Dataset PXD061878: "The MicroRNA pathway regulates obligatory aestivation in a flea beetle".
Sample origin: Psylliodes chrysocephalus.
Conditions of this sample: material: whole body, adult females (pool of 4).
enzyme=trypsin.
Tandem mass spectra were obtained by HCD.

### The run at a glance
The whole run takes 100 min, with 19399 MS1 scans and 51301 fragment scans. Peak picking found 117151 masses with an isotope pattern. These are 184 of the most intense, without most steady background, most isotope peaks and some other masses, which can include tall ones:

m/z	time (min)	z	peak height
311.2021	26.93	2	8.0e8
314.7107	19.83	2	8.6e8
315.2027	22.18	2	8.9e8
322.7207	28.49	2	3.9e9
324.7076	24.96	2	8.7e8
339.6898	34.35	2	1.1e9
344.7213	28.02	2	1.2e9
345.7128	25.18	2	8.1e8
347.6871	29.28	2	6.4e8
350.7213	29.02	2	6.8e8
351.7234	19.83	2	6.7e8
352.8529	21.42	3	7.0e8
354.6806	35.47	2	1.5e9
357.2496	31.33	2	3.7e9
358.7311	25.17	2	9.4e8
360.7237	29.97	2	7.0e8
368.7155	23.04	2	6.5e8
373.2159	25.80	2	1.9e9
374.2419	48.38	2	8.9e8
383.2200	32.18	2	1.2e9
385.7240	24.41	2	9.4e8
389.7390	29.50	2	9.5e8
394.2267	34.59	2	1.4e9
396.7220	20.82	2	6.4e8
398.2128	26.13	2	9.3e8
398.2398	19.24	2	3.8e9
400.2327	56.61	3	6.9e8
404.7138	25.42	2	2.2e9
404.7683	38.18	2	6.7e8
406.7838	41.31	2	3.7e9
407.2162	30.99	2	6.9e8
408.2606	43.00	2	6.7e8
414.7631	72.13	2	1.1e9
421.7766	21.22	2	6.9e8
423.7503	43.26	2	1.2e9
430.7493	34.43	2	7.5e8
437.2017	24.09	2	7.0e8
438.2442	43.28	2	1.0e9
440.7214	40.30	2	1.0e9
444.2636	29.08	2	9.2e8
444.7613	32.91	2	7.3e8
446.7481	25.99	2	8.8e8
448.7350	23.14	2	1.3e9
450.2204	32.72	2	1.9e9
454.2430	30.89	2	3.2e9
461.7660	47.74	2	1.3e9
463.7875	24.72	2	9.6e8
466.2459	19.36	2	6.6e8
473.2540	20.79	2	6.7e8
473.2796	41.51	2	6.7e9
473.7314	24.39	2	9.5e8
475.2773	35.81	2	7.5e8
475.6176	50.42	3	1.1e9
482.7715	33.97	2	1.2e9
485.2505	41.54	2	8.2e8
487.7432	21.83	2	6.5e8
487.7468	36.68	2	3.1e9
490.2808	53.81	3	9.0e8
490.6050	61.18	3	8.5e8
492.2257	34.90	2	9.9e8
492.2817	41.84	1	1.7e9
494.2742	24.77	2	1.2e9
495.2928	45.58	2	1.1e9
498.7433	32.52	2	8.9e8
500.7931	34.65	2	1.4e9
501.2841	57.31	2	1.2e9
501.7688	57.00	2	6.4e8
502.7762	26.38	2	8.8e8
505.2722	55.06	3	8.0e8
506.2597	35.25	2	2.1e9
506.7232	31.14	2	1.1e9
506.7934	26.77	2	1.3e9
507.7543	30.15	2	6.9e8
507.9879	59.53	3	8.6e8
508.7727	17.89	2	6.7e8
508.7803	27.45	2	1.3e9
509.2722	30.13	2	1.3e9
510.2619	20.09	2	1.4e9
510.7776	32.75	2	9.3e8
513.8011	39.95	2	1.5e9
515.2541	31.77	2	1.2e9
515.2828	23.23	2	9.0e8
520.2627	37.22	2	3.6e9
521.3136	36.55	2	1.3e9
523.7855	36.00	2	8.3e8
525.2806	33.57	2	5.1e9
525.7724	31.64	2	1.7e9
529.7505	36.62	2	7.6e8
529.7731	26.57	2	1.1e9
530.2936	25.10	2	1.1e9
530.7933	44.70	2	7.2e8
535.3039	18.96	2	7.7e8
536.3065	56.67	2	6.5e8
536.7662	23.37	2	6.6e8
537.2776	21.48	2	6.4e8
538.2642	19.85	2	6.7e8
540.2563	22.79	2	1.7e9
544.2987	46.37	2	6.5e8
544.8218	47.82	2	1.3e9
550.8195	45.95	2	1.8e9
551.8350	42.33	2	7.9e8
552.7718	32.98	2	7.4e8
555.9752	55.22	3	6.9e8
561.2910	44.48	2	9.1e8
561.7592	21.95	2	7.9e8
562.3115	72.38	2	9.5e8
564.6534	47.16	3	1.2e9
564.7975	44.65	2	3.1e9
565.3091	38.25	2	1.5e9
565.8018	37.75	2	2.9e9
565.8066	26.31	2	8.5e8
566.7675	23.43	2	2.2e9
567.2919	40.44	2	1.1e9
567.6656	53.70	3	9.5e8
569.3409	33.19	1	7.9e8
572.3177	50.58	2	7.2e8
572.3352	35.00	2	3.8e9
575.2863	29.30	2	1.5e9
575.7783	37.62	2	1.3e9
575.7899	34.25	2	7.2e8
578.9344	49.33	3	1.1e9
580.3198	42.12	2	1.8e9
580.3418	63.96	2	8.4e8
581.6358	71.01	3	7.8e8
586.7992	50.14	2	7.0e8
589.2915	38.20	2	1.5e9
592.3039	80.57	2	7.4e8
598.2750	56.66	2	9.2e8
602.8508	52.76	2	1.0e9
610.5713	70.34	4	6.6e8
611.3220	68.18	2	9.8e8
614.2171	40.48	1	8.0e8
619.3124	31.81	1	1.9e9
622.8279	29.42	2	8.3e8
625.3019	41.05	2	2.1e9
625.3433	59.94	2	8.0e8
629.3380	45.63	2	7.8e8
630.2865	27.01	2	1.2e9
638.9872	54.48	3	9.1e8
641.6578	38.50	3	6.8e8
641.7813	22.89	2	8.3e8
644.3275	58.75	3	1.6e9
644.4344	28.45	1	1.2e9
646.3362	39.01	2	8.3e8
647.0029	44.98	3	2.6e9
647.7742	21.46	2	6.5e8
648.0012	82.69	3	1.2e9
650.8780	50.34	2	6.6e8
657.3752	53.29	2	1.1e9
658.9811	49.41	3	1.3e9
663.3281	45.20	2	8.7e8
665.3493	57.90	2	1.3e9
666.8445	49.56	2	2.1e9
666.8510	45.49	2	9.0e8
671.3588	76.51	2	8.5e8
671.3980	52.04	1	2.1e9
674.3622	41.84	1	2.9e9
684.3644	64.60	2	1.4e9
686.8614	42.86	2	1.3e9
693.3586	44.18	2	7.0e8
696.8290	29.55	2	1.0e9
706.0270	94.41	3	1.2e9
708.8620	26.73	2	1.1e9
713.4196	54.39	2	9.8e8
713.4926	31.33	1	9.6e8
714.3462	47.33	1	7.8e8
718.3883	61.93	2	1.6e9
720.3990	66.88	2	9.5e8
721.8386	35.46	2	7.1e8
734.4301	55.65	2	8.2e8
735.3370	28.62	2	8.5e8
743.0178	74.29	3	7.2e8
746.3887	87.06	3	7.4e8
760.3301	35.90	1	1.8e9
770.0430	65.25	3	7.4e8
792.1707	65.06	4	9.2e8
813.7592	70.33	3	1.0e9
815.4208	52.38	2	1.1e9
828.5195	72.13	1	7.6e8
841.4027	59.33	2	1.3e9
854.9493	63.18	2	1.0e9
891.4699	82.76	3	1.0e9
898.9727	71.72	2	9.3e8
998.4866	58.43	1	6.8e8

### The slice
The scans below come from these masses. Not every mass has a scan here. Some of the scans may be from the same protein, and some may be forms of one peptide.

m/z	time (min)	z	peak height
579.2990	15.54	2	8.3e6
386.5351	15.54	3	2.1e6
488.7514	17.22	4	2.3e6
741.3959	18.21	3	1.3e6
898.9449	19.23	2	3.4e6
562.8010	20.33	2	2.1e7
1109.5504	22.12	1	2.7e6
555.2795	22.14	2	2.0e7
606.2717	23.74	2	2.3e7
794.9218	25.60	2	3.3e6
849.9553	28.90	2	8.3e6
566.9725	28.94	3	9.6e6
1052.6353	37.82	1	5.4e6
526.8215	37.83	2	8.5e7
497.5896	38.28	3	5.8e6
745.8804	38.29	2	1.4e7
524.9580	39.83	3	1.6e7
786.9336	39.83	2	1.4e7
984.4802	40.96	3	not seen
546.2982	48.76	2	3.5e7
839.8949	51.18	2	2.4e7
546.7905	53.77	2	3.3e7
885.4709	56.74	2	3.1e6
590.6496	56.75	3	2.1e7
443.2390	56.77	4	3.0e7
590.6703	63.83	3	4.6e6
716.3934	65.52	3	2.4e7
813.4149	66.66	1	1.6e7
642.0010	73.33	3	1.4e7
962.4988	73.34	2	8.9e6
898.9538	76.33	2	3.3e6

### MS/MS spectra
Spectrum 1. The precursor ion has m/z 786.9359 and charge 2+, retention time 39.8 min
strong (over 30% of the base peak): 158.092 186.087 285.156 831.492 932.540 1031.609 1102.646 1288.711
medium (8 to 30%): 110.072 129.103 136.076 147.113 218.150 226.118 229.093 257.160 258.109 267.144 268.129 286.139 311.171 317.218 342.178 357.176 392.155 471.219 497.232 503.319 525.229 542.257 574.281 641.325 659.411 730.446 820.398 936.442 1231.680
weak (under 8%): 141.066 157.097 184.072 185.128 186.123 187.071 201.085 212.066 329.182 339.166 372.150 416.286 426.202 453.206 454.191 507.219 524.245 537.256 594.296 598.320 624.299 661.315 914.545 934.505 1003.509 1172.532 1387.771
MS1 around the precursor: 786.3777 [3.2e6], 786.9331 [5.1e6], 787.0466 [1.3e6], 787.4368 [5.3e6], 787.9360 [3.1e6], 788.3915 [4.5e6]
Peptide call: NAVGEAVTTAGVSVVAK [99%]
From: Titin (PSYICH_LOCUS13344, A0A9P0D1M7)
Assignments:
- 129.103: y_1-H2O
- 147.113: y_1
- 157.097: internal-VG
- 158.092: a_2
- 186.087: b_2
- 187.071: internal-GE
- 201.085: internal-EA
- 218.150: y_2
- 257.160: a_3
- 258.109: internal-GEA
- 267.144: b_3-H2O
- 268.129: b_3-NH3
- 285.156: b_3
- 286.139: internal-VGE
- 317.218: y_3
- 329.182: internal-TAGV
- 342.178: b_4
- 357.176: internal-AVGE
- 416.286: y_4
- 453.206: b_5-H2O
- 454.191: b_5-NH3
- 471.219: b_5
- 503.319: y_5
- 524.245: b_6-H2O
- 525.229: b_6-NH3
- 542.257: b_6
- 624.299: b_7-NH3
- 641.325: b_7
- 659.411: y_7
- 730.446: y_8
- 831.492: y_9
- 932.540: y_10
- 1031.609: y_11
- 1102.646: y_12
- 1231.680: y_13
- 1288.711: y_14
- 1387.771: y_15

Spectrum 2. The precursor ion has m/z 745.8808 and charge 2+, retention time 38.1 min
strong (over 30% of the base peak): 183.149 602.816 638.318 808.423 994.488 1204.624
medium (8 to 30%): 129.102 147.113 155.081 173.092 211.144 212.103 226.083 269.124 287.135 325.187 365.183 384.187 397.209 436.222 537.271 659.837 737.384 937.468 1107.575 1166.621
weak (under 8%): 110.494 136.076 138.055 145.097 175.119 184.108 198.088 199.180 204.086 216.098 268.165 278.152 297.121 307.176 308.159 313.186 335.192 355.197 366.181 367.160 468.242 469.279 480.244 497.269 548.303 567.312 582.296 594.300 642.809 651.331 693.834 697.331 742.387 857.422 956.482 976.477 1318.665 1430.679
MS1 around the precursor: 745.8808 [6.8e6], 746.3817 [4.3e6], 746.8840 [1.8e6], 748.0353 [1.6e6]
Peptide call: ATNPLGEAVTTASMK [99%]
From: Titin (PSYICH_LOCUS13344, A0A9P0D1M7)
Assignments:
- 129.102: y_1-H2O
- 145.097: a_2
- 147.113: y_1
- 155.081: b_2-H2O
- 173.092: b_2
- 183.149: internal-PL-CO
- 184.108: internal-NP-CO
- 198.088: internal-TN-H2O
- 211.144: internal-PL
- 212.103: internal-NP
- 216.098: internal-TN
- 268.165: internal-PLG
- 269.124: b_3-H2O
- 278.152: y_2
- 287.135: b_3
- 325.187: internal-NPL
- 365.183: y_3
- 366.181: b_4-H2O
- 367.160: b_4-NH3
- 384.187: b_4
- 397.209: internal-PLGE
- 436.222: y_4
- 468.242: internal-PLGEA
- 469.279: a_5
- 480.244: b_5-NH3
- 497.269: b_5
- 537.271: y_5
- 567.312: internal-PLGEAV
- 594.300: y_12-NH3^2
- 602.816: y_12^2
- 638.318: y_6
- 659.837: y_13^2
- 737.384: y_7
- 808.423: y_8
- 937.468: y_9
- 976.477: y_10-H2O
- 994.488: y_10
- 1107.575: y_11
- 1204.624: y_12
- 1318.665: y_13

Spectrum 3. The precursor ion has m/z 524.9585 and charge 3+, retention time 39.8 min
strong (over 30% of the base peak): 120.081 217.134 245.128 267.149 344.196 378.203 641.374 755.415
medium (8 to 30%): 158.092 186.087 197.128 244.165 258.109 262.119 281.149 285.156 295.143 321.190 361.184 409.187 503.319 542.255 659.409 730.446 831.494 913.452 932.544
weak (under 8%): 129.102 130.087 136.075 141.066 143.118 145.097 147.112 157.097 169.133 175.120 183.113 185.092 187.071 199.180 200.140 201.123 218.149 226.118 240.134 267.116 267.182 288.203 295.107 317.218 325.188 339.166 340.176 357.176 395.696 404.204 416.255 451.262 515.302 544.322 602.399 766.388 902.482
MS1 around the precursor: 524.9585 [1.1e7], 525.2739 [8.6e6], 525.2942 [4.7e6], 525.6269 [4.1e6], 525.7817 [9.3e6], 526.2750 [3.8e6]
Same neutral mass as scan 1, in a different charge state and at about the same time. Recurring here: that scan's y_1, y_2, y_3, y_5, y_7, y_8, y_9 and y_10.
Peptide call: NAVGEAVTTAGVSVVAK [99%]
From: Titin (PSYICH_LOCUS13344, A0A9P0D1M7)
Assignments:
- 129.102: y_1-H2O
- 130.087: y_1-NH3
- 147.112: y_1
- 158.092: a_2
- 186.087: b_2
- 200.140: y_2-H2O
- 201.123: y_2-NH3
- 218.149: y_2
- 258.109: internal-GEA
- 267.149: b_3-H2O
- 285.156: b_3
- 317.218: y_3
- 357.176: internal-AVGE
- 416.255: y_9^2
- 503.319: y_5
- 542.255: b_6
- 659.409: y_7
- 730.446: y_8
- 831.494: y_9
- 932.544: y_10
Probably mixed in: FFNPQQLR, charge 2, m/z 525.28; its peaks: y_1 175.120, y_2 288.203, b_2 295.143, b_3 409.187, y_4 544.322, y_5 641.374, y_6 755.415, y_7 902.482

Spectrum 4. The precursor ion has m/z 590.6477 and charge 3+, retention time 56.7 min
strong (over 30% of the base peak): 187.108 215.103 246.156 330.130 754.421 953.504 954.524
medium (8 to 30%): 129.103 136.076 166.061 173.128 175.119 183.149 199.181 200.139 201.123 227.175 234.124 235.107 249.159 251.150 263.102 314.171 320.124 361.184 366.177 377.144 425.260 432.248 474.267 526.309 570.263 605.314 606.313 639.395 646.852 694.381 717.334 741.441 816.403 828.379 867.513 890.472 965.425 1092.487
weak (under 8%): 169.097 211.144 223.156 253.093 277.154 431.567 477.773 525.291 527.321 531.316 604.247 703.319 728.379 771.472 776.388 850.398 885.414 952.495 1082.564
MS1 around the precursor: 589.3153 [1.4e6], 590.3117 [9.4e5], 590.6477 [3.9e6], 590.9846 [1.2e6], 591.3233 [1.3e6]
Peptide call: IHDFGFVSLDITHIR [99%]
From: Titin (PSYICH_LOCUS13344, A0A9P0D1M7)
Assignments:
- 175.119: y_1
- 223.156: a_2
- 251.150: b_2
- 320.124: internal-DFG
- 366.177: b_3
- 425.260: y_3
- 477.773: y_8^2
- 526.309: y_4
- 570.263: b_5
- 639.395: y_5
- 717.334: b_6
- 754.421: y_6
- 816.403: b_7
- 867.513: y_7

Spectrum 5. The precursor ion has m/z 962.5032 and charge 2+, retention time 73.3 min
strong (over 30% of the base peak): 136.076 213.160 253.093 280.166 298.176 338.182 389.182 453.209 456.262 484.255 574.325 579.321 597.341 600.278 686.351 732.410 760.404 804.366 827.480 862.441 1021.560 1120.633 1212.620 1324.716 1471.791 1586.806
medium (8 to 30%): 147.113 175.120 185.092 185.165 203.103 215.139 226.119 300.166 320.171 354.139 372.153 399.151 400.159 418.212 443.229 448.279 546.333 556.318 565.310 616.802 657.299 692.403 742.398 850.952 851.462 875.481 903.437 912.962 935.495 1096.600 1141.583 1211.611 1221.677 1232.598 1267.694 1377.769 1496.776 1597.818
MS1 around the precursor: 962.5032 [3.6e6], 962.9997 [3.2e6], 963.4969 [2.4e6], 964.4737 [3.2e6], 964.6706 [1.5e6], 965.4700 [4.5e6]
Peptide call: VTHDFGFVTLDIMSTIK [90%]
From: Titin (PSYICH_LOCUS13344, A0A9P0D1M7)
Assignments:
- 147.113: y_1
- 320.171: b_3-H2O
- 338.182: b_3
- 354.139: internal-THD
- 400.159: internal-HDF
- 448.279: y_4
- 453.209: b_4
- 579.321: y_5
- 600.278: b_5
- 616.802: b_11^2
- 657.299: b_6
- 692.403: y_6
- 804.366: b_7
- 862.441: y_15^2
- 903.437: b_8
- 912.962: y_16^2
- 1021.560: y_9
- 1120.633: y_10
- 1232.598: b_11
- 1267.694: y_11
- 1324.716: y_12
- 1471.791: y_13
- 1586.806: y_14

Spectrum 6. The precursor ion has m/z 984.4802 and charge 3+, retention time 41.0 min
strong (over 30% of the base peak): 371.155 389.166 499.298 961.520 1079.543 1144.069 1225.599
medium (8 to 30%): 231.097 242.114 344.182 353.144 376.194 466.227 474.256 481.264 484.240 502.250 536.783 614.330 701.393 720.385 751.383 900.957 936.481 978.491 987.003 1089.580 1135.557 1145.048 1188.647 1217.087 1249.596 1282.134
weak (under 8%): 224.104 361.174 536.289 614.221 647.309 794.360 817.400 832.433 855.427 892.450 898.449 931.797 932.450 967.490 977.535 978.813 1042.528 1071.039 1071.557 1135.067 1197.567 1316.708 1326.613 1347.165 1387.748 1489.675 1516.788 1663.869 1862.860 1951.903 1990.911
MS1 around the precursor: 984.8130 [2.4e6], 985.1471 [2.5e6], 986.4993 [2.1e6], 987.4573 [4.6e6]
Peptide call: GTTEIYEGQTAHFEAQVQPIHDPNLR [99%]
From: Titin (PSYICH_LOCUS13344, A0A9P0D1M7)
Assignments:
- 231.097: internal-TE
- 242.114: b_3-H2O
- 344.182: internal-TEI
- 361.174: a_4
- 371.155: b_4-H2O
- 376.194: y_6^2
- 389.166: b_4
- 474.256: a_5
- 481.264: y_8^2
- 484.240: b_5-H2O
- 499.298: y_4
- 502.250: b_5
- 536.289: y_9-H2O^2
- 536.783: y_9-NH3^2
- 614.330: y_5
- 647.309: b_6-H2O
- 751.383: y_6
- 794.360: b_7
- 832.433: y_14^2
- 892.450: y_15-NH3^2
- 900.957: y_15^2
- 931.797: y_24^3
- 936.481: y_16^2
- 961.520: y_8
- 978.491: precursor-H2O^3
- 978.813: precursor-NH3^3
- 987.003: y_17^2
- 1042.528: y_18-NH3^2
- 1071.039: y_19-NH3^2
- 1071.557: y_9-H2O
- 1079.543: y_19^2
- 1089.580: y_9
- 1135.067: y_20-H2O^2
- 1135.557: y_20-NH3^2
- 1144.069: y_20^2
- 1188.647: y_10
- 1217.087: y_21-NH3^2
- 1225.599: y_21^2
- 1282.134: y_22^2
- 1316.708: y_11
- 1387.748: y_12
- 1516.788: y_13
- 1663.869: y_14
- 1862.860: b_17
- 1990.911: b_18

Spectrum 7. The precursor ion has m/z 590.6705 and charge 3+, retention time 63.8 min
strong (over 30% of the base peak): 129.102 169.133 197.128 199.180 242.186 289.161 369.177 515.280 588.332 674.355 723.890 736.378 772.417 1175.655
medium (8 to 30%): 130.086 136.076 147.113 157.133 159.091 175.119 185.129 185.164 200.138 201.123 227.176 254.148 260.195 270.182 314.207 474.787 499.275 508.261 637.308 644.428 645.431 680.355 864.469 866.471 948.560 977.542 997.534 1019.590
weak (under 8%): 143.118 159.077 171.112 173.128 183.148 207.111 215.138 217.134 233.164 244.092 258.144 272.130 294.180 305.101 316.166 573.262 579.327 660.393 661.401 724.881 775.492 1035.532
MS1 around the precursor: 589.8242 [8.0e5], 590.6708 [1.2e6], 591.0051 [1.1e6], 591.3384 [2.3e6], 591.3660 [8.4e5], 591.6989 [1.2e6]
Peptide call: LIPVGDPTLKVEWFR [99%]
From: Titin (PSYICH_LOCUS13344, A0A9P0D1M7)
Assignments:
- 159.091: imm(W)
- 169.133: internal-PV-CO
- 175.119: y_1
- 197.128: internal-PV
- 199.180: a_2
- 215.138: internal-TL
- 227.176: b_2
- 242.186: internal-LK
- 254.148: internal-PVG
- 369.177: internal-PVGD
- 508.261: y_3
- 515.280: y_13^3
- 579.327: y_9-H2O^2
- 588.332: y_9^2
- 637.308: y_4
- 674.355: y_11^2
- 723.890: y_12^2
- 736.378: y_5
- 772.417: y_13^2
- 864.469: y_6
- 1175.655: y_9

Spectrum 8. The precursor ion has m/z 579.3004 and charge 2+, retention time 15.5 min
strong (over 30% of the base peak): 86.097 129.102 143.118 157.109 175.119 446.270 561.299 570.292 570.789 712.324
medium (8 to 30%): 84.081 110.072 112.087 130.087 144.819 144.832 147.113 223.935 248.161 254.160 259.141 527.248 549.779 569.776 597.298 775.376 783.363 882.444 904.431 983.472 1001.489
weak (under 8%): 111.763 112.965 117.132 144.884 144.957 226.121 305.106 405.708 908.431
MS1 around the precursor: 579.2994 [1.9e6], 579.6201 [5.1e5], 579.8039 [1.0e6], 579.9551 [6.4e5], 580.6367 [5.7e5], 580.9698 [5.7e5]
Peptide call: RPEVDDAVTR [99%]
From: Titin (PSYICH_LOCUS13344, A0A9P0D1M7)
Assignments:
- 112.087: imm(R-NH3)
- 157.109: y_1-H2O
- 175.119: y_1
- 254.160: b_2
- 259.141: y_2-NH3
- 446.270: y_4
- 561.299: y_5
- 570.292: precursor-H2O^2
- 570.789: precursor-NH3^2
- 597.298: b_5
- 712.324: b_6
- 783.363: b_7
- 904.431: y_8
- 983.472: b_9
- 1001.489: y_9

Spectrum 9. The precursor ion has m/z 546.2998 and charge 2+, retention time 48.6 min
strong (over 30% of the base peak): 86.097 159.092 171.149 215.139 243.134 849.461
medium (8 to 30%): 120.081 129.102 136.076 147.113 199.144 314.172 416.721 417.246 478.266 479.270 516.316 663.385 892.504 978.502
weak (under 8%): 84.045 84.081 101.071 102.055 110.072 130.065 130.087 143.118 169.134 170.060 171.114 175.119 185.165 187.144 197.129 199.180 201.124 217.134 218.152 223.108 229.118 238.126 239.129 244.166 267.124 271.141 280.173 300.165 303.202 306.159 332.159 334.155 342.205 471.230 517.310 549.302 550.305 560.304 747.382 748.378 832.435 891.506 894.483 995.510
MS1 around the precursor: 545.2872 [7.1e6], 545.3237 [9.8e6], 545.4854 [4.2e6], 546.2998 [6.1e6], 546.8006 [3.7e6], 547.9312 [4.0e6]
Peptide call: IEWFVNGVK [99%]
From: Titin (PSYICH_LOCUS13344, A0A9P0D1M7)
Assignments:
- 84.045: imm(E-H2O)
- 84.081: imm(K-NH3)
- 86.097: imm(L/I)
- 102.055: imm(E)
- 120.081: imm(F)
- 129.102: y_1-H2O
- 130.087: y_1-NH3
- 147.113: y_1
- 159.092: imm(W)
- 215.139: a_2
- 243.134: b_2
- 271.141: internal-VNG
- 303.202: y_3
- 306.159: internal-WF-CO
- 334.155: internal-WF
- 416.721: y_7-NH3^2
- 417.246: y_4
- 516.316: y_5
- 663.385: y_6
- 832.435: y_7-NH3
- 849.461: y_7
- 978.502: y_8

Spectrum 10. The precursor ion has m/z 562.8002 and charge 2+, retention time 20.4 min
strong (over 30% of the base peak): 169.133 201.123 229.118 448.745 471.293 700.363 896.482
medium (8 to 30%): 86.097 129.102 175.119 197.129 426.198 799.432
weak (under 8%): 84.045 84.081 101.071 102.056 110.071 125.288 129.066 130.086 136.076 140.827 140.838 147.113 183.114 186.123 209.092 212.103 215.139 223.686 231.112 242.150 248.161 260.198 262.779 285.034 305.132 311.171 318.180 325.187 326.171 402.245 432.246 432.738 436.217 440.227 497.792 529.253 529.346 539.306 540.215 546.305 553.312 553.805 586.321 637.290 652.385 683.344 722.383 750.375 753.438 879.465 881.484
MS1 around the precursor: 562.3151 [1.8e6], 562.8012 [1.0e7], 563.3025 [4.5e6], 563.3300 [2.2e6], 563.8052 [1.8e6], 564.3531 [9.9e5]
Peptide call: VEPVNDPNLK [99%]
From: Titin (PSYICH_LOCUS13344, A0A9P0D1M7)
Assignments:
- 84.045: imm(E-H2O)
- 84.081: imm(K-NH3)
- 86.097: imm(L/I)
- 102.056: imm(E)
- 129.102: y_1-H2O
- 130.086: y_1-NH3
- 147.113: y_1
- 169.133: internal-PV-CO
- 197.129: internal-PV
- 201.123: a_2
- 212.103: internal-PN
- 229.118: b_2
- 260.198: y_2
- 311.171: internal-PVN
- 325.187: internal-PNL
- 326.171: b_3
- 426.198: internal-PVND
- 448.745: y_8^2
- 471.293: y_4
- 586.321: y_5
- 637.290: b_6-NH3
- 700.363: y_6
- 799.432: y_7
- 879.465: y_8-NH3
- 896.482: y_8

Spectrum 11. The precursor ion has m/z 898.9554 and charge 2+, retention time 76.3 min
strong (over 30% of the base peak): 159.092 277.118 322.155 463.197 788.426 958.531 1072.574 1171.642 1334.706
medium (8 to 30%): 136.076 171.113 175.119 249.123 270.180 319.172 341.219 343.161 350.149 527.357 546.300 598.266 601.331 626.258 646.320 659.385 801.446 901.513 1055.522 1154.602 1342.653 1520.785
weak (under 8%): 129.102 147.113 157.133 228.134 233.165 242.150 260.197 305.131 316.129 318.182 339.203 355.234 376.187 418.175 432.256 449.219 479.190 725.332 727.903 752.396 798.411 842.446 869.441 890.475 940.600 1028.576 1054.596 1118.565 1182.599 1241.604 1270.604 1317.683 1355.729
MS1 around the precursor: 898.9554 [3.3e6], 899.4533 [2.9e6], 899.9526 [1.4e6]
Peptide call: FEWYVNGIELNLGSR [99%]
From: Titin (PSYICH_LOCUS13344, A0A9P0D1M7)
Assignments:
- 136.076: imm(Y)
- 159.092: imm(W)
- 171.113: internal-GI
- 175.119: y_1
- 228.134: internal-LN
- 249.123: a_2
- 277.118: b_2
- 316.129: internal-EW
- 319.172: y_3
- 322.155: internal-WY-CO
- 341.219: internal-LNL
- 350.149: internal-WY
- 432.256: y_4
- 449.219: internal-WYV
- 463.197: b_3
- 479.190: internal-EWY
- 546.300: y_5
- 598.266: a_4
- 626.258: b_4
- 659.385: y_6
- 725.332: b_5
- 788.426: y_7
- 901.513: y_8
- 958.531: y_9
- 1072.574: y_10
- 1171.642: y_11
- 1317.683: y_12-NH3
- 1334.706: y_12
- 1520.785: y_13

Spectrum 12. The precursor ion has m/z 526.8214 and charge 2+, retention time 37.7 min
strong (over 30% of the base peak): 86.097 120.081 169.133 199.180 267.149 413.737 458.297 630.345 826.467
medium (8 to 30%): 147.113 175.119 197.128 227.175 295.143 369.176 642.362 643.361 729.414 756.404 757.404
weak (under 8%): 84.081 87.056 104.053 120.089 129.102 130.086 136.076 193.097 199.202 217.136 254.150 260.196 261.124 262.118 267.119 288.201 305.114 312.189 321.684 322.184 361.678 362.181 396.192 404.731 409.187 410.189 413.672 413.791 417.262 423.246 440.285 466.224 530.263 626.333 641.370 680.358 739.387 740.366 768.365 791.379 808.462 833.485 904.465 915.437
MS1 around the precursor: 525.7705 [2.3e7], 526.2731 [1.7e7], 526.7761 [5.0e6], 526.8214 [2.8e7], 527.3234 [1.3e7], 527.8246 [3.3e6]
Against scan 7, this peptide measures about 717.36 Da lighter. The peaks in common include scan 7's b_2. Shifted by that mass, divided by the ion's charge: scan 7's y_6 to 147.113 (y_1 here), y_9 to 458.297 (y_4 here), y_13^2 to 413.737 (y_8^2 here).
Peptide call: LIPVGDPTLK [99%]
From: Titin (PSYICH_LOCUS13344, A0A9P0D1M7)
Assignments:
- 84.081: imm(K-NH3)
- 86.097: imm(L/I)
- 129.102: y_1-H2O
- 130.086: y_1-NH3
- 147.113: y_1
- 169.133: internal-PV-CO
- 197.128: internal-PV
- 199.180: a_2
- 227.175: b_2
- 254.150: internal-PVG
- 260.196: y_2
- 312.189: internal-PTL
- 369.176: internal-PVGD
- 404.731: y_8-H2O^2
- 413.737: y_8^2
- 440.285: y_4-H2O
- 458.297: y_4
- 630.345: y_6
- 729.414: y_7
- 808.462: y_8-H2O
- 826.467: y_8

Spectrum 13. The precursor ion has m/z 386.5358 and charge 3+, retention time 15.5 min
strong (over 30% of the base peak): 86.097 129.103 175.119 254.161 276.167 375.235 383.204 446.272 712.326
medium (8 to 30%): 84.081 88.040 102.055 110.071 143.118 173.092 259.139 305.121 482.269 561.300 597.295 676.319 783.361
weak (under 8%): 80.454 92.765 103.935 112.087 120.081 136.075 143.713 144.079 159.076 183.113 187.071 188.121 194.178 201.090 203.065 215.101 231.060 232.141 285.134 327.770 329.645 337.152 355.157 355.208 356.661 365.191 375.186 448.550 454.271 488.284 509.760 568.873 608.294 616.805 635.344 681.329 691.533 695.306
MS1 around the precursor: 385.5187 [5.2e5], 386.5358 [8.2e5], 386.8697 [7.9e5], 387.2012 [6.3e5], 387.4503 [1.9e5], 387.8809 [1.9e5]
Same neutral mass as scan 8, in a different charge state and at about the same time. The peaks in common include scan 8's b_2, b_5, b_6, b_7, y_1, y_4 and y_5.
Peptide call: RPEVDDAVTR [99%]
From: Titin (PSYICH_LOCUS13344, A0A9P0D1M7)
Assignments:
- 88.040: imm(D)
- 102.055: imm(E)
- 112.087: imm(R-NH3)
- 159.076: internal-DA-CO
- 175.119: y_1
- 187.071: internal-DA
- 188.121: y_3^2
- 203.065: internal-DD-CO
- 215.101: internal-VD
- 231.060: internal-DD
- 254.161: b_2
- 259.139: y_2-NH3
- 276.167: y_2
- 355.208: a_3
- 365.191: b_3-H2O
- 375.235: y_3
- 383.204: b_3
- 446.272: y_4
- 482.269: b_4
- 561.300: y_5
- 597.295: b_5
- 676.319: y_6
- 695.306: b_6-NH3
- 712.326: b_6
- 783.361: b_7

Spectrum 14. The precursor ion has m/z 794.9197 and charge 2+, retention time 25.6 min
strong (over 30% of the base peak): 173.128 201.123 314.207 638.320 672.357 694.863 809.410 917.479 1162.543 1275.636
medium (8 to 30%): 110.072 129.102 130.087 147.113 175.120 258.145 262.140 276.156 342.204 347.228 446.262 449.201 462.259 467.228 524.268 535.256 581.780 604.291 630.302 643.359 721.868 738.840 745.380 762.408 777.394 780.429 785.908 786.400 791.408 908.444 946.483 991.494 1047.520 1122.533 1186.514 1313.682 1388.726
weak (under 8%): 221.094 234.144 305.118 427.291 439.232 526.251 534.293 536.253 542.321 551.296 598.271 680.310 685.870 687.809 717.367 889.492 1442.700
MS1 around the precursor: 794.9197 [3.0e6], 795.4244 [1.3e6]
Peptide call: SILLDTHHPEGLEK [99%]
From: Titin (PSYICH_LOCUS13344, A0A9P0D1M7)
Assignments:
- 110.072: imm(H)
- 129.102: y_1-H2O
- 130.087: y_1-NH3
- 147.113: y_1
- 173.128: a_2
- 201.123: b_2
- 258.145: y_2-H2O
- 276.156: y_2
- 314.207: b_3
- 342.204: internal-LLD
- 427.291: b_4
- 446.262: y_4
- 467.228: internal-LDTH
- 524.268: y_9^2
- 526.251: internal-PEGLE
- 542.321: b_5
- 581.780: y_10^2
- 638.320: y_11^2
- 643.359: b_6
- 672.357: y_6
- 685.870: y_12-H2O^2
- 694.863: y_12^2
- 721.868: b_13^2
- 762.408: b_7-H2O
- 780.429: b_7
- 785.908: precursor-H2O^2
- 786.400: precursor-NH3^2
- 791.408: y_7-H2O
- 809.410: y_7
- 889.492: a_8
- 917.479: b_8
- 946.483: y_8
- 1047.520: y_9
- 1162.543: y_10
- 1275.636: y_11
- 1313.682: b_12
- 1388.726: y_12

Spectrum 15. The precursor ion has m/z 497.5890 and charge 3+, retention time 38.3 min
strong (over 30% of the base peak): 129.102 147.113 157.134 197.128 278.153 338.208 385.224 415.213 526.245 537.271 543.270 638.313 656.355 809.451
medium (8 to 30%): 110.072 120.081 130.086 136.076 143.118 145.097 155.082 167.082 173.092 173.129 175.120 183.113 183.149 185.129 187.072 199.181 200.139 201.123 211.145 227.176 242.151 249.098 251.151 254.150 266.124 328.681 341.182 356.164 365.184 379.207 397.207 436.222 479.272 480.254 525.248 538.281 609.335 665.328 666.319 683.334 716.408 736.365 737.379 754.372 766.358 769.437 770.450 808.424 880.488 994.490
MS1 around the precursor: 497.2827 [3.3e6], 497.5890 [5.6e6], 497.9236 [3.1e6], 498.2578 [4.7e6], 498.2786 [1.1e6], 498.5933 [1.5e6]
The same neutral mass as scan 2, in a different charge state and at about the same time. Recurring here: that scan's y_2, y_3, y_4, y_5, y_6, y_7, y_8 and y_10.
Peptide call: ATNPLGEAVTTASMK [99%]
From: Titin (PSYICH_LOCUS13344, A0A9P0D1M7)
Assignments:
- 129.102: y_1-H2O
- 130.086: y_1-NH3
- 145.097: a_2
- 147.113: y_1
- 155.082: b_2-H2O
- 173.092: b_2
- 278.153: y_2
- 365.184: y_3
- 397.207: internal-PLGE
- 436.222: y_4
- 537.271: y_5
- 638.313: y_6
- 665.328: b_7-H2O
- 683.334: b_7
- 736.365: b_8-H2O
- 737.379: y_7
- 754.372: b_8
- 808.424: y_8
- 994.490: y_10

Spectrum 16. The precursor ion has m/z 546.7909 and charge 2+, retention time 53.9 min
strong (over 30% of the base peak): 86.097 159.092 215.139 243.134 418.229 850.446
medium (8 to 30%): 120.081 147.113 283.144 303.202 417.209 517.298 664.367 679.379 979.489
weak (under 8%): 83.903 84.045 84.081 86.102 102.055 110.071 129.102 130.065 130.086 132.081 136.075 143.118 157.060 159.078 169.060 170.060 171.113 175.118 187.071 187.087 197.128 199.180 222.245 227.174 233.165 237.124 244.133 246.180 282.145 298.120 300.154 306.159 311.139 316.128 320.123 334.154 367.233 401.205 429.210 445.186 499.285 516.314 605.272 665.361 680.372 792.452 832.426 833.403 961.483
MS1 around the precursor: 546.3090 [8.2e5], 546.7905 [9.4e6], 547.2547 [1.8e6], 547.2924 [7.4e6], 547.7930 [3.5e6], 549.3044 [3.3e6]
Relative to scan 9, this peptide measures about 0.98 Da heavier. Recurring here: that scan's b_2, y_1 and y_3. Shifted by that mass: that scan's y_4 to 418.229, y_5 to 517.298, y_6 to 664.367, y_7 to 850.446, y_8 to 979.489.
Peptide call: IEWFVN[Deamidated]GVK [99%]
From: Titin (PSYICH_LOCUS13344, A0A9P0D1M7)
Assignments:
- 84.045: imm(E-H2O)
- 84.081: imm(K-NH3)
- 86.097: imm(L/I)
- 102.055: imm(E)
- 120.081: imm(F)
- 129.102: y_1-H2O
- 130.086: y_1-NH3
- 147.113: y_1
- 159.092: imm(W)
- 215.139: a_2
- 243.134: b_2
- 246.180: y_2
- 298.120: internal-EW-H2O
- 303.202: y_3
- 306.159: internal-WF-CO
- 316.128: internal-EW
- 334.154: internal-WF
- 401.205: y_4-NH3
- 417.209: y_7-NH3^2
- 418.229: y_4
- 429.210: b_3
- 517.298: y_5
- 664.367: y_6
- 850.446: y_7
- 961.483: y_8-H2O
- 979.489: y_8

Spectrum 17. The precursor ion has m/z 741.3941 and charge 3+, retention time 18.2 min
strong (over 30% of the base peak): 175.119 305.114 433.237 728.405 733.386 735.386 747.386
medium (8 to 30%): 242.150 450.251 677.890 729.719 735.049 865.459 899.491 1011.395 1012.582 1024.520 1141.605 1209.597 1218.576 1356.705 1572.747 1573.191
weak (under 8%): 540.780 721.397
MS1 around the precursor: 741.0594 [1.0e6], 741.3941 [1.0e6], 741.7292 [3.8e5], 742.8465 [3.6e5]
Peptide call: IRTEASIQLESQHPEAQKR with an M+1 precursor [90%]
From: Titin (PSYICH_LOCUS13344, A0A9P0D1M7)
Assignments:
- 175.119: y_1
- 242.150: internal-IQ
- 433.237: y_7^2
- 450.251: b_8^2
- 540.780: y_9^2
- 728.405: y_6
- 735.049: precursor-H2O^3
- 735.386: precursor-NH3^3
- 747.386: b_13^2
- 865.459: y_7
- 899.491: b_8
- 1012.582: b_9
- 1141.605: b_10
- 1209.597: y_10
- 1356.705: b_12

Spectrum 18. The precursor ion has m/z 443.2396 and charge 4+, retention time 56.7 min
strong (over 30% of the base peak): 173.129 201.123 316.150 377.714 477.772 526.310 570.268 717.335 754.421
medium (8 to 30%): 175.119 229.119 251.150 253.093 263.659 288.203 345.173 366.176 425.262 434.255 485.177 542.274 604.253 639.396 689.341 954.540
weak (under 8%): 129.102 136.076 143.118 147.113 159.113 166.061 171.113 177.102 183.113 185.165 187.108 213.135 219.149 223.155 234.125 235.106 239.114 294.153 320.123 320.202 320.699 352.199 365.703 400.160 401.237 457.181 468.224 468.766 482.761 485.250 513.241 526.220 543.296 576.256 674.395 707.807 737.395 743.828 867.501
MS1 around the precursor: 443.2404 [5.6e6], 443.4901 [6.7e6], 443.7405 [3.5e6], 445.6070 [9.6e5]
The same neutral mass as scan 4, at another charge and at about the same time. The peaks in common include that scan's b_6, y_1, y_3, y_4, y_5, y_6, y_7 and y_8^2.
Peptide call: IHDFGFVSLDITHIR [99%]
From: Titin (PSYICH_LOCUS13344, A0A9P0D1M7)
Assignments:
- 159.113: internal-VS-CO
- 173.129: internal-SL-CO
- 175.119: y_1
- 183.113: internal-SL-H2O
- 187.108: internal-VS
- 201.123: internal-SL
- 213.135: y_3^2
- 223.155: a_2
- 229.119: internal-LD
- 239.114: internal-TH
- 251.150: b_2
- 253.093: internal-HD
- 263.659: y_4^2
- 288.203: y_2
- 316.150: internal-SLD
- 320.123: internal-DFG
- 320.202: y_5^2
- 352.199: internal-ITH
- 366.176: b_3
- 377.714: y_6^2
- 400.160: internal-HDF
- 425.262: y_3
- 434.255: y_7^2
- 457.181: internal-HDFG
- 468.766: y_8-H2O^2
- 477.772: y_8^2
- 485.250: a_4
- 513.241: b_4
- 526.310: y_4
- 542.274: a_5
- 570.268: b_5
- 639.396: y_5
- 689.341: a_6
- 717.335: b_6
- 737.395: y_6-NH3
- 754.421: y_6
- 867.501: y_7
- 954.540: y_8

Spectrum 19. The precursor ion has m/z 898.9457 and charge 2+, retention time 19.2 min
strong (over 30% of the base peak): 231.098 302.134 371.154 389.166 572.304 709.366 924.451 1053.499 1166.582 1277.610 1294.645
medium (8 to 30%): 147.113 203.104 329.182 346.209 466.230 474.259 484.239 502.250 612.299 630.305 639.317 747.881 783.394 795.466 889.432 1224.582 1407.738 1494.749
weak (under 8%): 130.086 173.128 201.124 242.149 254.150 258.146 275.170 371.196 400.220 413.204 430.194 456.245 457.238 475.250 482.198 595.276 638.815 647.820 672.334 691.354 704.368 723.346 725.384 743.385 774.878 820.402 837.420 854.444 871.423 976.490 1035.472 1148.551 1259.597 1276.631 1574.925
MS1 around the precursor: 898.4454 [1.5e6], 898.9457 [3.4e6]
Peptide call: TEASIQLESQHPEAQK with an M+1 precursor [99%]
From: Titin (PSYICH_LOCUS13344, A0A9P0D1M7)
Assignments:
- 130.086: y_1-NH3
- 147.113: y_1
- 173.128: internal-SI-CO
- 201.124: internal-SI
- 203.104: a_2
- 231.098: b_2
- 242.149: internal-IQ
- 258.146: y_2-NH3
- 275.170: y_2
- 302.134: b_3
- 329.182: y_3-NH3
- 346.209: y_3
- 371.154: b_4-H2O
- 389.166: b_4
- 400.220: internal-ASIQ
- 457.238: y_4-H2O
- 474.259: a_5
- 475.250: y_4
- 482.198: internal-ESQH
- 484.239: b_5-H2O
- 502.250: b_5
- 572.304: y_5
- 612.299: b_6-H2O
- 630.305: b_6
- 638.815: y_11-H2O^2
- 639.317: y_11-NH3^2
- 647.820: y_11^2
- 691.354: y_6-H2O
- 704.368: y_12^2
- 709.366: y_6
- 725.384: b_7-H2O
- 743.385: b_7
- 747.881: y_13^2
- 774.878: y_14-NH3^2
- 783.394: y_14^2
- 820.402: y_7-NH3
- 837.420: y_7
- 889.432: precursor-H2O^2
- 924.451: y_8
- 1035.472: y_9-H2O
- 1053.499: y_9
- 1148.551: y_10-H2O
- 1166.582: y_10
- 1224.582: b_11
- 1276.631: y_11-H2O
- 1277.610: y_11-NH3
- 1294.645: y_11
- 1407.738: y_12
- 1494.749: y_13

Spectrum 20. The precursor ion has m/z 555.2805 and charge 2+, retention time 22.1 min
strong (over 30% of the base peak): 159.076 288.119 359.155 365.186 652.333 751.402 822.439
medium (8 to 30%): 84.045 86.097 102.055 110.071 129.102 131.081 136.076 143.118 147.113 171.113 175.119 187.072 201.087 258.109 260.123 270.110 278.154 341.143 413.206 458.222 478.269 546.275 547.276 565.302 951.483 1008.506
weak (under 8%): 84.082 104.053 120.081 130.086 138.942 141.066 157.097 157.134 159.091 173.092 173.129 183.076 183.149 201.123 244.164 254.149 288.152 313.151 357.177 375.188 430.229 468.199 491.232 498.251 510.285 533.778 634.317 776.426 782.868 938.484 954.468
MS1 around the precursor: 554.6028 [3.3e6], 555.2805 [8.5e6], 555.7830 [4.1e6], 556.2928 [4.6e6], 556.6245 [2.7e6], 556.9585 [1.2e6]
Peptide call: TGEAVSSISMK [99%]
From: Titin (PSYICH_LOCUS13344, A0A9P0D1M7)
Assignments:
- 84.045: imm(E-H2O)
- 84.082: imm(K-NH3)
- 86.097: imm(L/I)
- 102.055: imm(E)
- 104.053: imm(M)
- 129.102: y_1-H2O
- 130.086: y_1-NH3
- 131.081: a_2
- 141.066: b_2-H2O
- 143.118: internal-AV-CO
- 147.113: y_1
- 159.076: b_2
- 171.113: internal-AV
- 173.092: internal-EA-CO
- 173.129: internal-SI-CO
- 183.076: internal-EA-H2O
- 187.072: internal-GE
- 201.087: internal-EA
- 201.123: internal-SI
- 258.109: internal-GEA
- 260.123: a_3
- 270.110: b_3-H2O
- 278.154: y_2
- 288.119: b_3
- 341.143: b_4-H2O
- 357.177: internal-GEAV
- 359.155: b_4
- 365.186: y_3
- 375.188: internal-SSIS
- 430.229: a_5
- 458.222: b_5
- 478.269: y_4
- 546.275: precursor-H2O^2
- 565.302: y_5
- 634.317: y_6-H2O
- 652.333: y_6
- 751.402: y_7
- 822.439: y_8
- 951.483: y_9
- 1008.506: y_10

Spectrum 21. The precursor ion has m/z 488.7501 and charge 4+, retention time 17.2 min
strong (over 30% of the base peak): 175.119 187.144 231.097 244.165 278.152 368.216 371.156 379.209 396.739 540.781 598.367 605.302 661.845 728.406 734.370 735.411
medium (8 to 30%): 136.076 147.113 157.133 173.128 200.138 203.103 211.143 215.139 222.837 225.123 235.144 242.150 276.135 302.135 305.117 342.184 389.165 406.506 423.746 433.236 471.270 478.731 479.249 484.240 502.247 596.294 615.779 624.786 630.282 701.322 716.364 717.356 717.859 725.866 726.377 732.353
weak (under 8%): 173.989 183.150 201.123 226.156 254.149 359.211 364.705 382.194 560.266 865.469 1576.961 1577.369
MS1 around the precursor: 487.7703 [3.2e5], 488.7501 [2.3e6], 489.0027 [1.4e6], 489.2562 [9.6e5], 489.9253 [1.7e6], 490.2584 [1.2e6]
Peptide call: TEASIQLESQHPEAQKR [99%]
From: Titin (PSYICH_LOCUS13344, A0A9P0D1M7)
Assignments:
- 175.119: y_1
- 203.103: a_2
- 231.097: b_2
- 302.135: b_3
- 364.705: y_6^2
- 371.156: b_4-H2O
- 389.165: b_4
- 433.236: y_7^2
- 502.247: b_5
- 540.781: y_9^2
- 596.294: y_10-H2O^2
- 605.302: y_10^2
- 661.845: y_11^2
- 717.356: y_12-NH3^2
- 717.859: y_12-NH3^2 M+1
- 725.866: y_12^2
- 726.377: b_7-NH3
- 728.406: y_6
- 865.469: y_7

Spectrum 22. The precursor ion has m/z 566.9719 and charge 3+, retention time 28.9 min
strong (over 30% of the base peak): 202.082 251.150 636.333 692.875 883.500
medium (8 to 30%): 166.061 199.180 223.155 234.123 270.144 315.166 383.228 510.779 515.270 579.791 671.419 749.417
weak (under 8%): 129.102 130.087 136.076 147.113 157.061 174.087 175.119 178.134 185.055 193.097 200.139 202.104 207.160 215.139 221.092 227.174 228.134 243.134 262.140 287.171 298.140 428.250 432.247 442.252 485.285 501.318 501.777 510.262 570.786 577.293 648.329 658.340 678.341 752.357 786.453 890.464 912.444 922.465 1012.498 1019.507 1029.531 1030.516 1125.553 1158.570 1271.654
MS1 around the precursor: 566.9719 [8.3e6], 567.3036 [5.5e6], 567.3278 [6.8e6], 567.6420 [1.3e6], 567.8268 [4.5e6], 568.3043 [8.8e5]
Peptide call: SNIILESQRPEGLDK [99%]
From: Titin (PSYICH_LOCUS13344, A0A9P0D1M7)
Assignments:
- 129.102: y_1-H2O
- 130.087: y_1-NH3
- 147.113: y_1
- 174.087: a_2
- 185.055: b_2-NH3
- 202.082: b_2
- 262.140: y_2
- 287.171: a_3
- 298.140: b_3-NH3
- 315.166: b_3
- 428.250: b_4
- 432.247: y_4
- 515.270: y_9^2
- 570.786: y_10-H2O^2
- 579.791: y_10^2
- 636.333: y_11^2
- 658.340: y_6
- 692.875: y_12^2
- 749.417: y_13^2
- 1012.498: y_9-NH3
- 1029.531: y_9
- 1158.570: y_10
- 1271.654: y_11

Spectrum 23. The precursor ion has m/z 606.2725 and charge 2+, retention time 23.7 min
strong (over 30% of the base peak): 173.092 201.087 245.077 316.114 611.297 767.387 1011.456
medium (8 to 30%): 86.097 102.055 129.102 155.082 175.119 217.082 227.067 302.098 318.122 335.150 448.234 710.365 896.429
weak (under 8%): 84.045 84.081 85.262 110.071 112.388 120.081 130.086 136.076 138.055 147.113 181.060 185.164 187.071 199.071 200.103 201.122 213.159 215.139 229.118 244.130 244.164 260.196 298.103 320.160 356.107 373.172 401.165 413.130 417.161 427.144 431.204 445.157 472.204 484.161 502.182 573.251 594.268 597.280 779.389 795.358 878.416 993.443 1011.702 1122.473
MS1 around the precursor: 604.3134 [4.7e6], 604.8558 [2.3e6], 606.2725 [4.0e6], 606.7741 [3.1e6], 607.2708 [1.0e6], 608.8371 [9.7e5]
Peptide call: AEDEGVYIC[Carbamidomethyl]R [99%]
From: Titin (PSYICH_LOCUS13344, A0A9P0D1M7)
Assignments:
- 84.045: imm(E-H2O)
- 86.097: imm(L/I)
- 102.055: imm(E)
- 136.076: imm(Y)
- 173.092: a_2
- 175.119: y_1
- 187.071: internal-EG
- 201.087: b_2
- 217.082: internal-ED-CO
- 227.067: internal-ED-H2O
- 245.077: internal-ED
- 298.103: b_3-H2O
- 302.098: internal-DEG
- 316.114: b_3
- 318.122: y_2-NH3
- 320.160: internal-GVY
- 335.150: y_2
- 401.165: internal-DEGV
- 417.161: a_4
- 427.144: b_4-H2O
- 431.204: y_3-NH3
- 445.157: b_4
- 448.234: y_3
- 502.182: b_5
- 594.268: y_4-NH3
- 611.297: y_4
- 710.365: y_5
- 767.387: y_6
- 878.416: y_7-H2O
- 896.429: y_7
- 993.443: y_8-H2O
- 1011.456: y_8

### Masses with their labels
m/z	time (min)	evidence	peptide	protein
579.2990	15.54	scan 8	RPEVDDAVTR	Titin (A0A9P0D1M7)
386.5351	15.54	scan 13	RPEVDDAVTR	Titin (A0A9P0D1M7)
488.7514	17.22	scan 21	TEASIQLESQHPEAQKR	Titin (A0A9P0D1M7)
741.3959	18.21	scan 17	IRTEASIQLESQHPEAQKR with an M+1 precursor	Titin (A0A9P0D1M7)
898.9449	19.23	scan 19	TEASIQLESQHPEAQK with an M+1 precursor	Titin (A0A9P0D1M7)
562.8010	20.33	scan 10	VEPVNDPNLK	Titin (A0A9P0D1M7)
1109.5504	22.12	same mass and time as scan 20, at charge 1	TGEAVSSISMK	Titin (A0A9P0D1M7)
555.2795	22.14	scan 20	TGEAVSSISMK	Titin (A0A9P0D1M7)
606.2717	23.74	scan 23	AEDEGVYIC[Carbamidomethyl]R	Titin (A0A9P0D1M7)
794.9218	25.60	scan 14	SILLDTHHPEGLEK	Titin (A0A9P0D1M7)
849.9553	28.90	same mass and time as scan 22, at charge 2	SNIILESQRPEGLDK	Titin (A0A9P0D1M7)
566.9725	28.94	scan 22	SNIILESQRPEGLDK	Titin (A0A9P0D1M7)
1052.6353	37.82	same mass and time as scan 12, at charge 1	LIPVGDPTLK	Titin (A0A9P0D1M7)
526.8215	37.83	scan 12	LIPVGDPTLK	Titin (A0A9P0D1M7)
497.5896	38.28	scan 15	ATNPLGEAVTTASMK	Titin (A0A9P0D1M7)
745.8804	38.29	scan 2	ATNPLGEAVTTASMK	Titin (A0A9P0D1M7)
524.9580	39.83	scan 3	NAVGEAVTTAGVSVVAK	Titin (A0A9P0D1M7)
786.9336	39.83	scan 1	NAVGEAVTTAGVSVVAK	Titin (A0A9P0D1M7)
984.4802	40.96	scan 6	GTTEIYEGQTAHFEAQVQPIHDPNLR	Titin (A0A9P0D1M7)
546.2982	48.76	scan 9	IEWFVNGVK	Titin (A0A9P0D1M7)
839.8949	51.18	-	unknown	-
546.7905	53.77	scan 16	IEWFVN[Deamidated]GVK	Titin (A0A9P0D1M7)
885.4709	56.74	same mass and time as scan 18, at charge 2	IHDFGFVSLDITHIR	Titin (A0A9P0D1M7)
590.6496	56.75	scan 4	IHDFGFVSLDITHIR	Titin (A0A9P0D1M7)
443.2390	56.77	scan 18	IHDFGFVSLDITHIR	Titin (A0A9P0D1M7)
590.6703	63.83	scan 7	LIPVGDPTLKVEWFR	Titin (A0A9P0D1M7)
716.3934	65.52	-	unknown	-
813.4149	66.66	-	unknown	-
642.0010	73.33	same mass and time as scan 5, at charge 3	VTHDFGFVTLDIMSTIK	Titin (A0A9P0D1M7)
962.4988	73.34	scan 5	VTHDFGFVTLDIMSTIK	Titin (A0A9P0D1M7)
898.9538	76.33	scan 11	FEWYVNGIELNLGSR	Titin (A0A9P0D1M7)

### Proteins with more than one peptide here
- Scans 1, 2, 3, 4, 5, 6, 7, 8, 9, 10, 11, 12, 13, 14, 15, 16, 17, 18, 19, 20, 21, 22 and 23: 18 peptides of Titin (PSYICH_LOCUS13344, A0A9P0D1M7). These scans cover residues 2017-2033, 2094-2112, 2167-2180, 2211-2236, 2299-2313, 2325-2334, 2361-2375, 2389-2447, 2503-2517, 2520-2536 and 2550-2560 of its 4818 residues.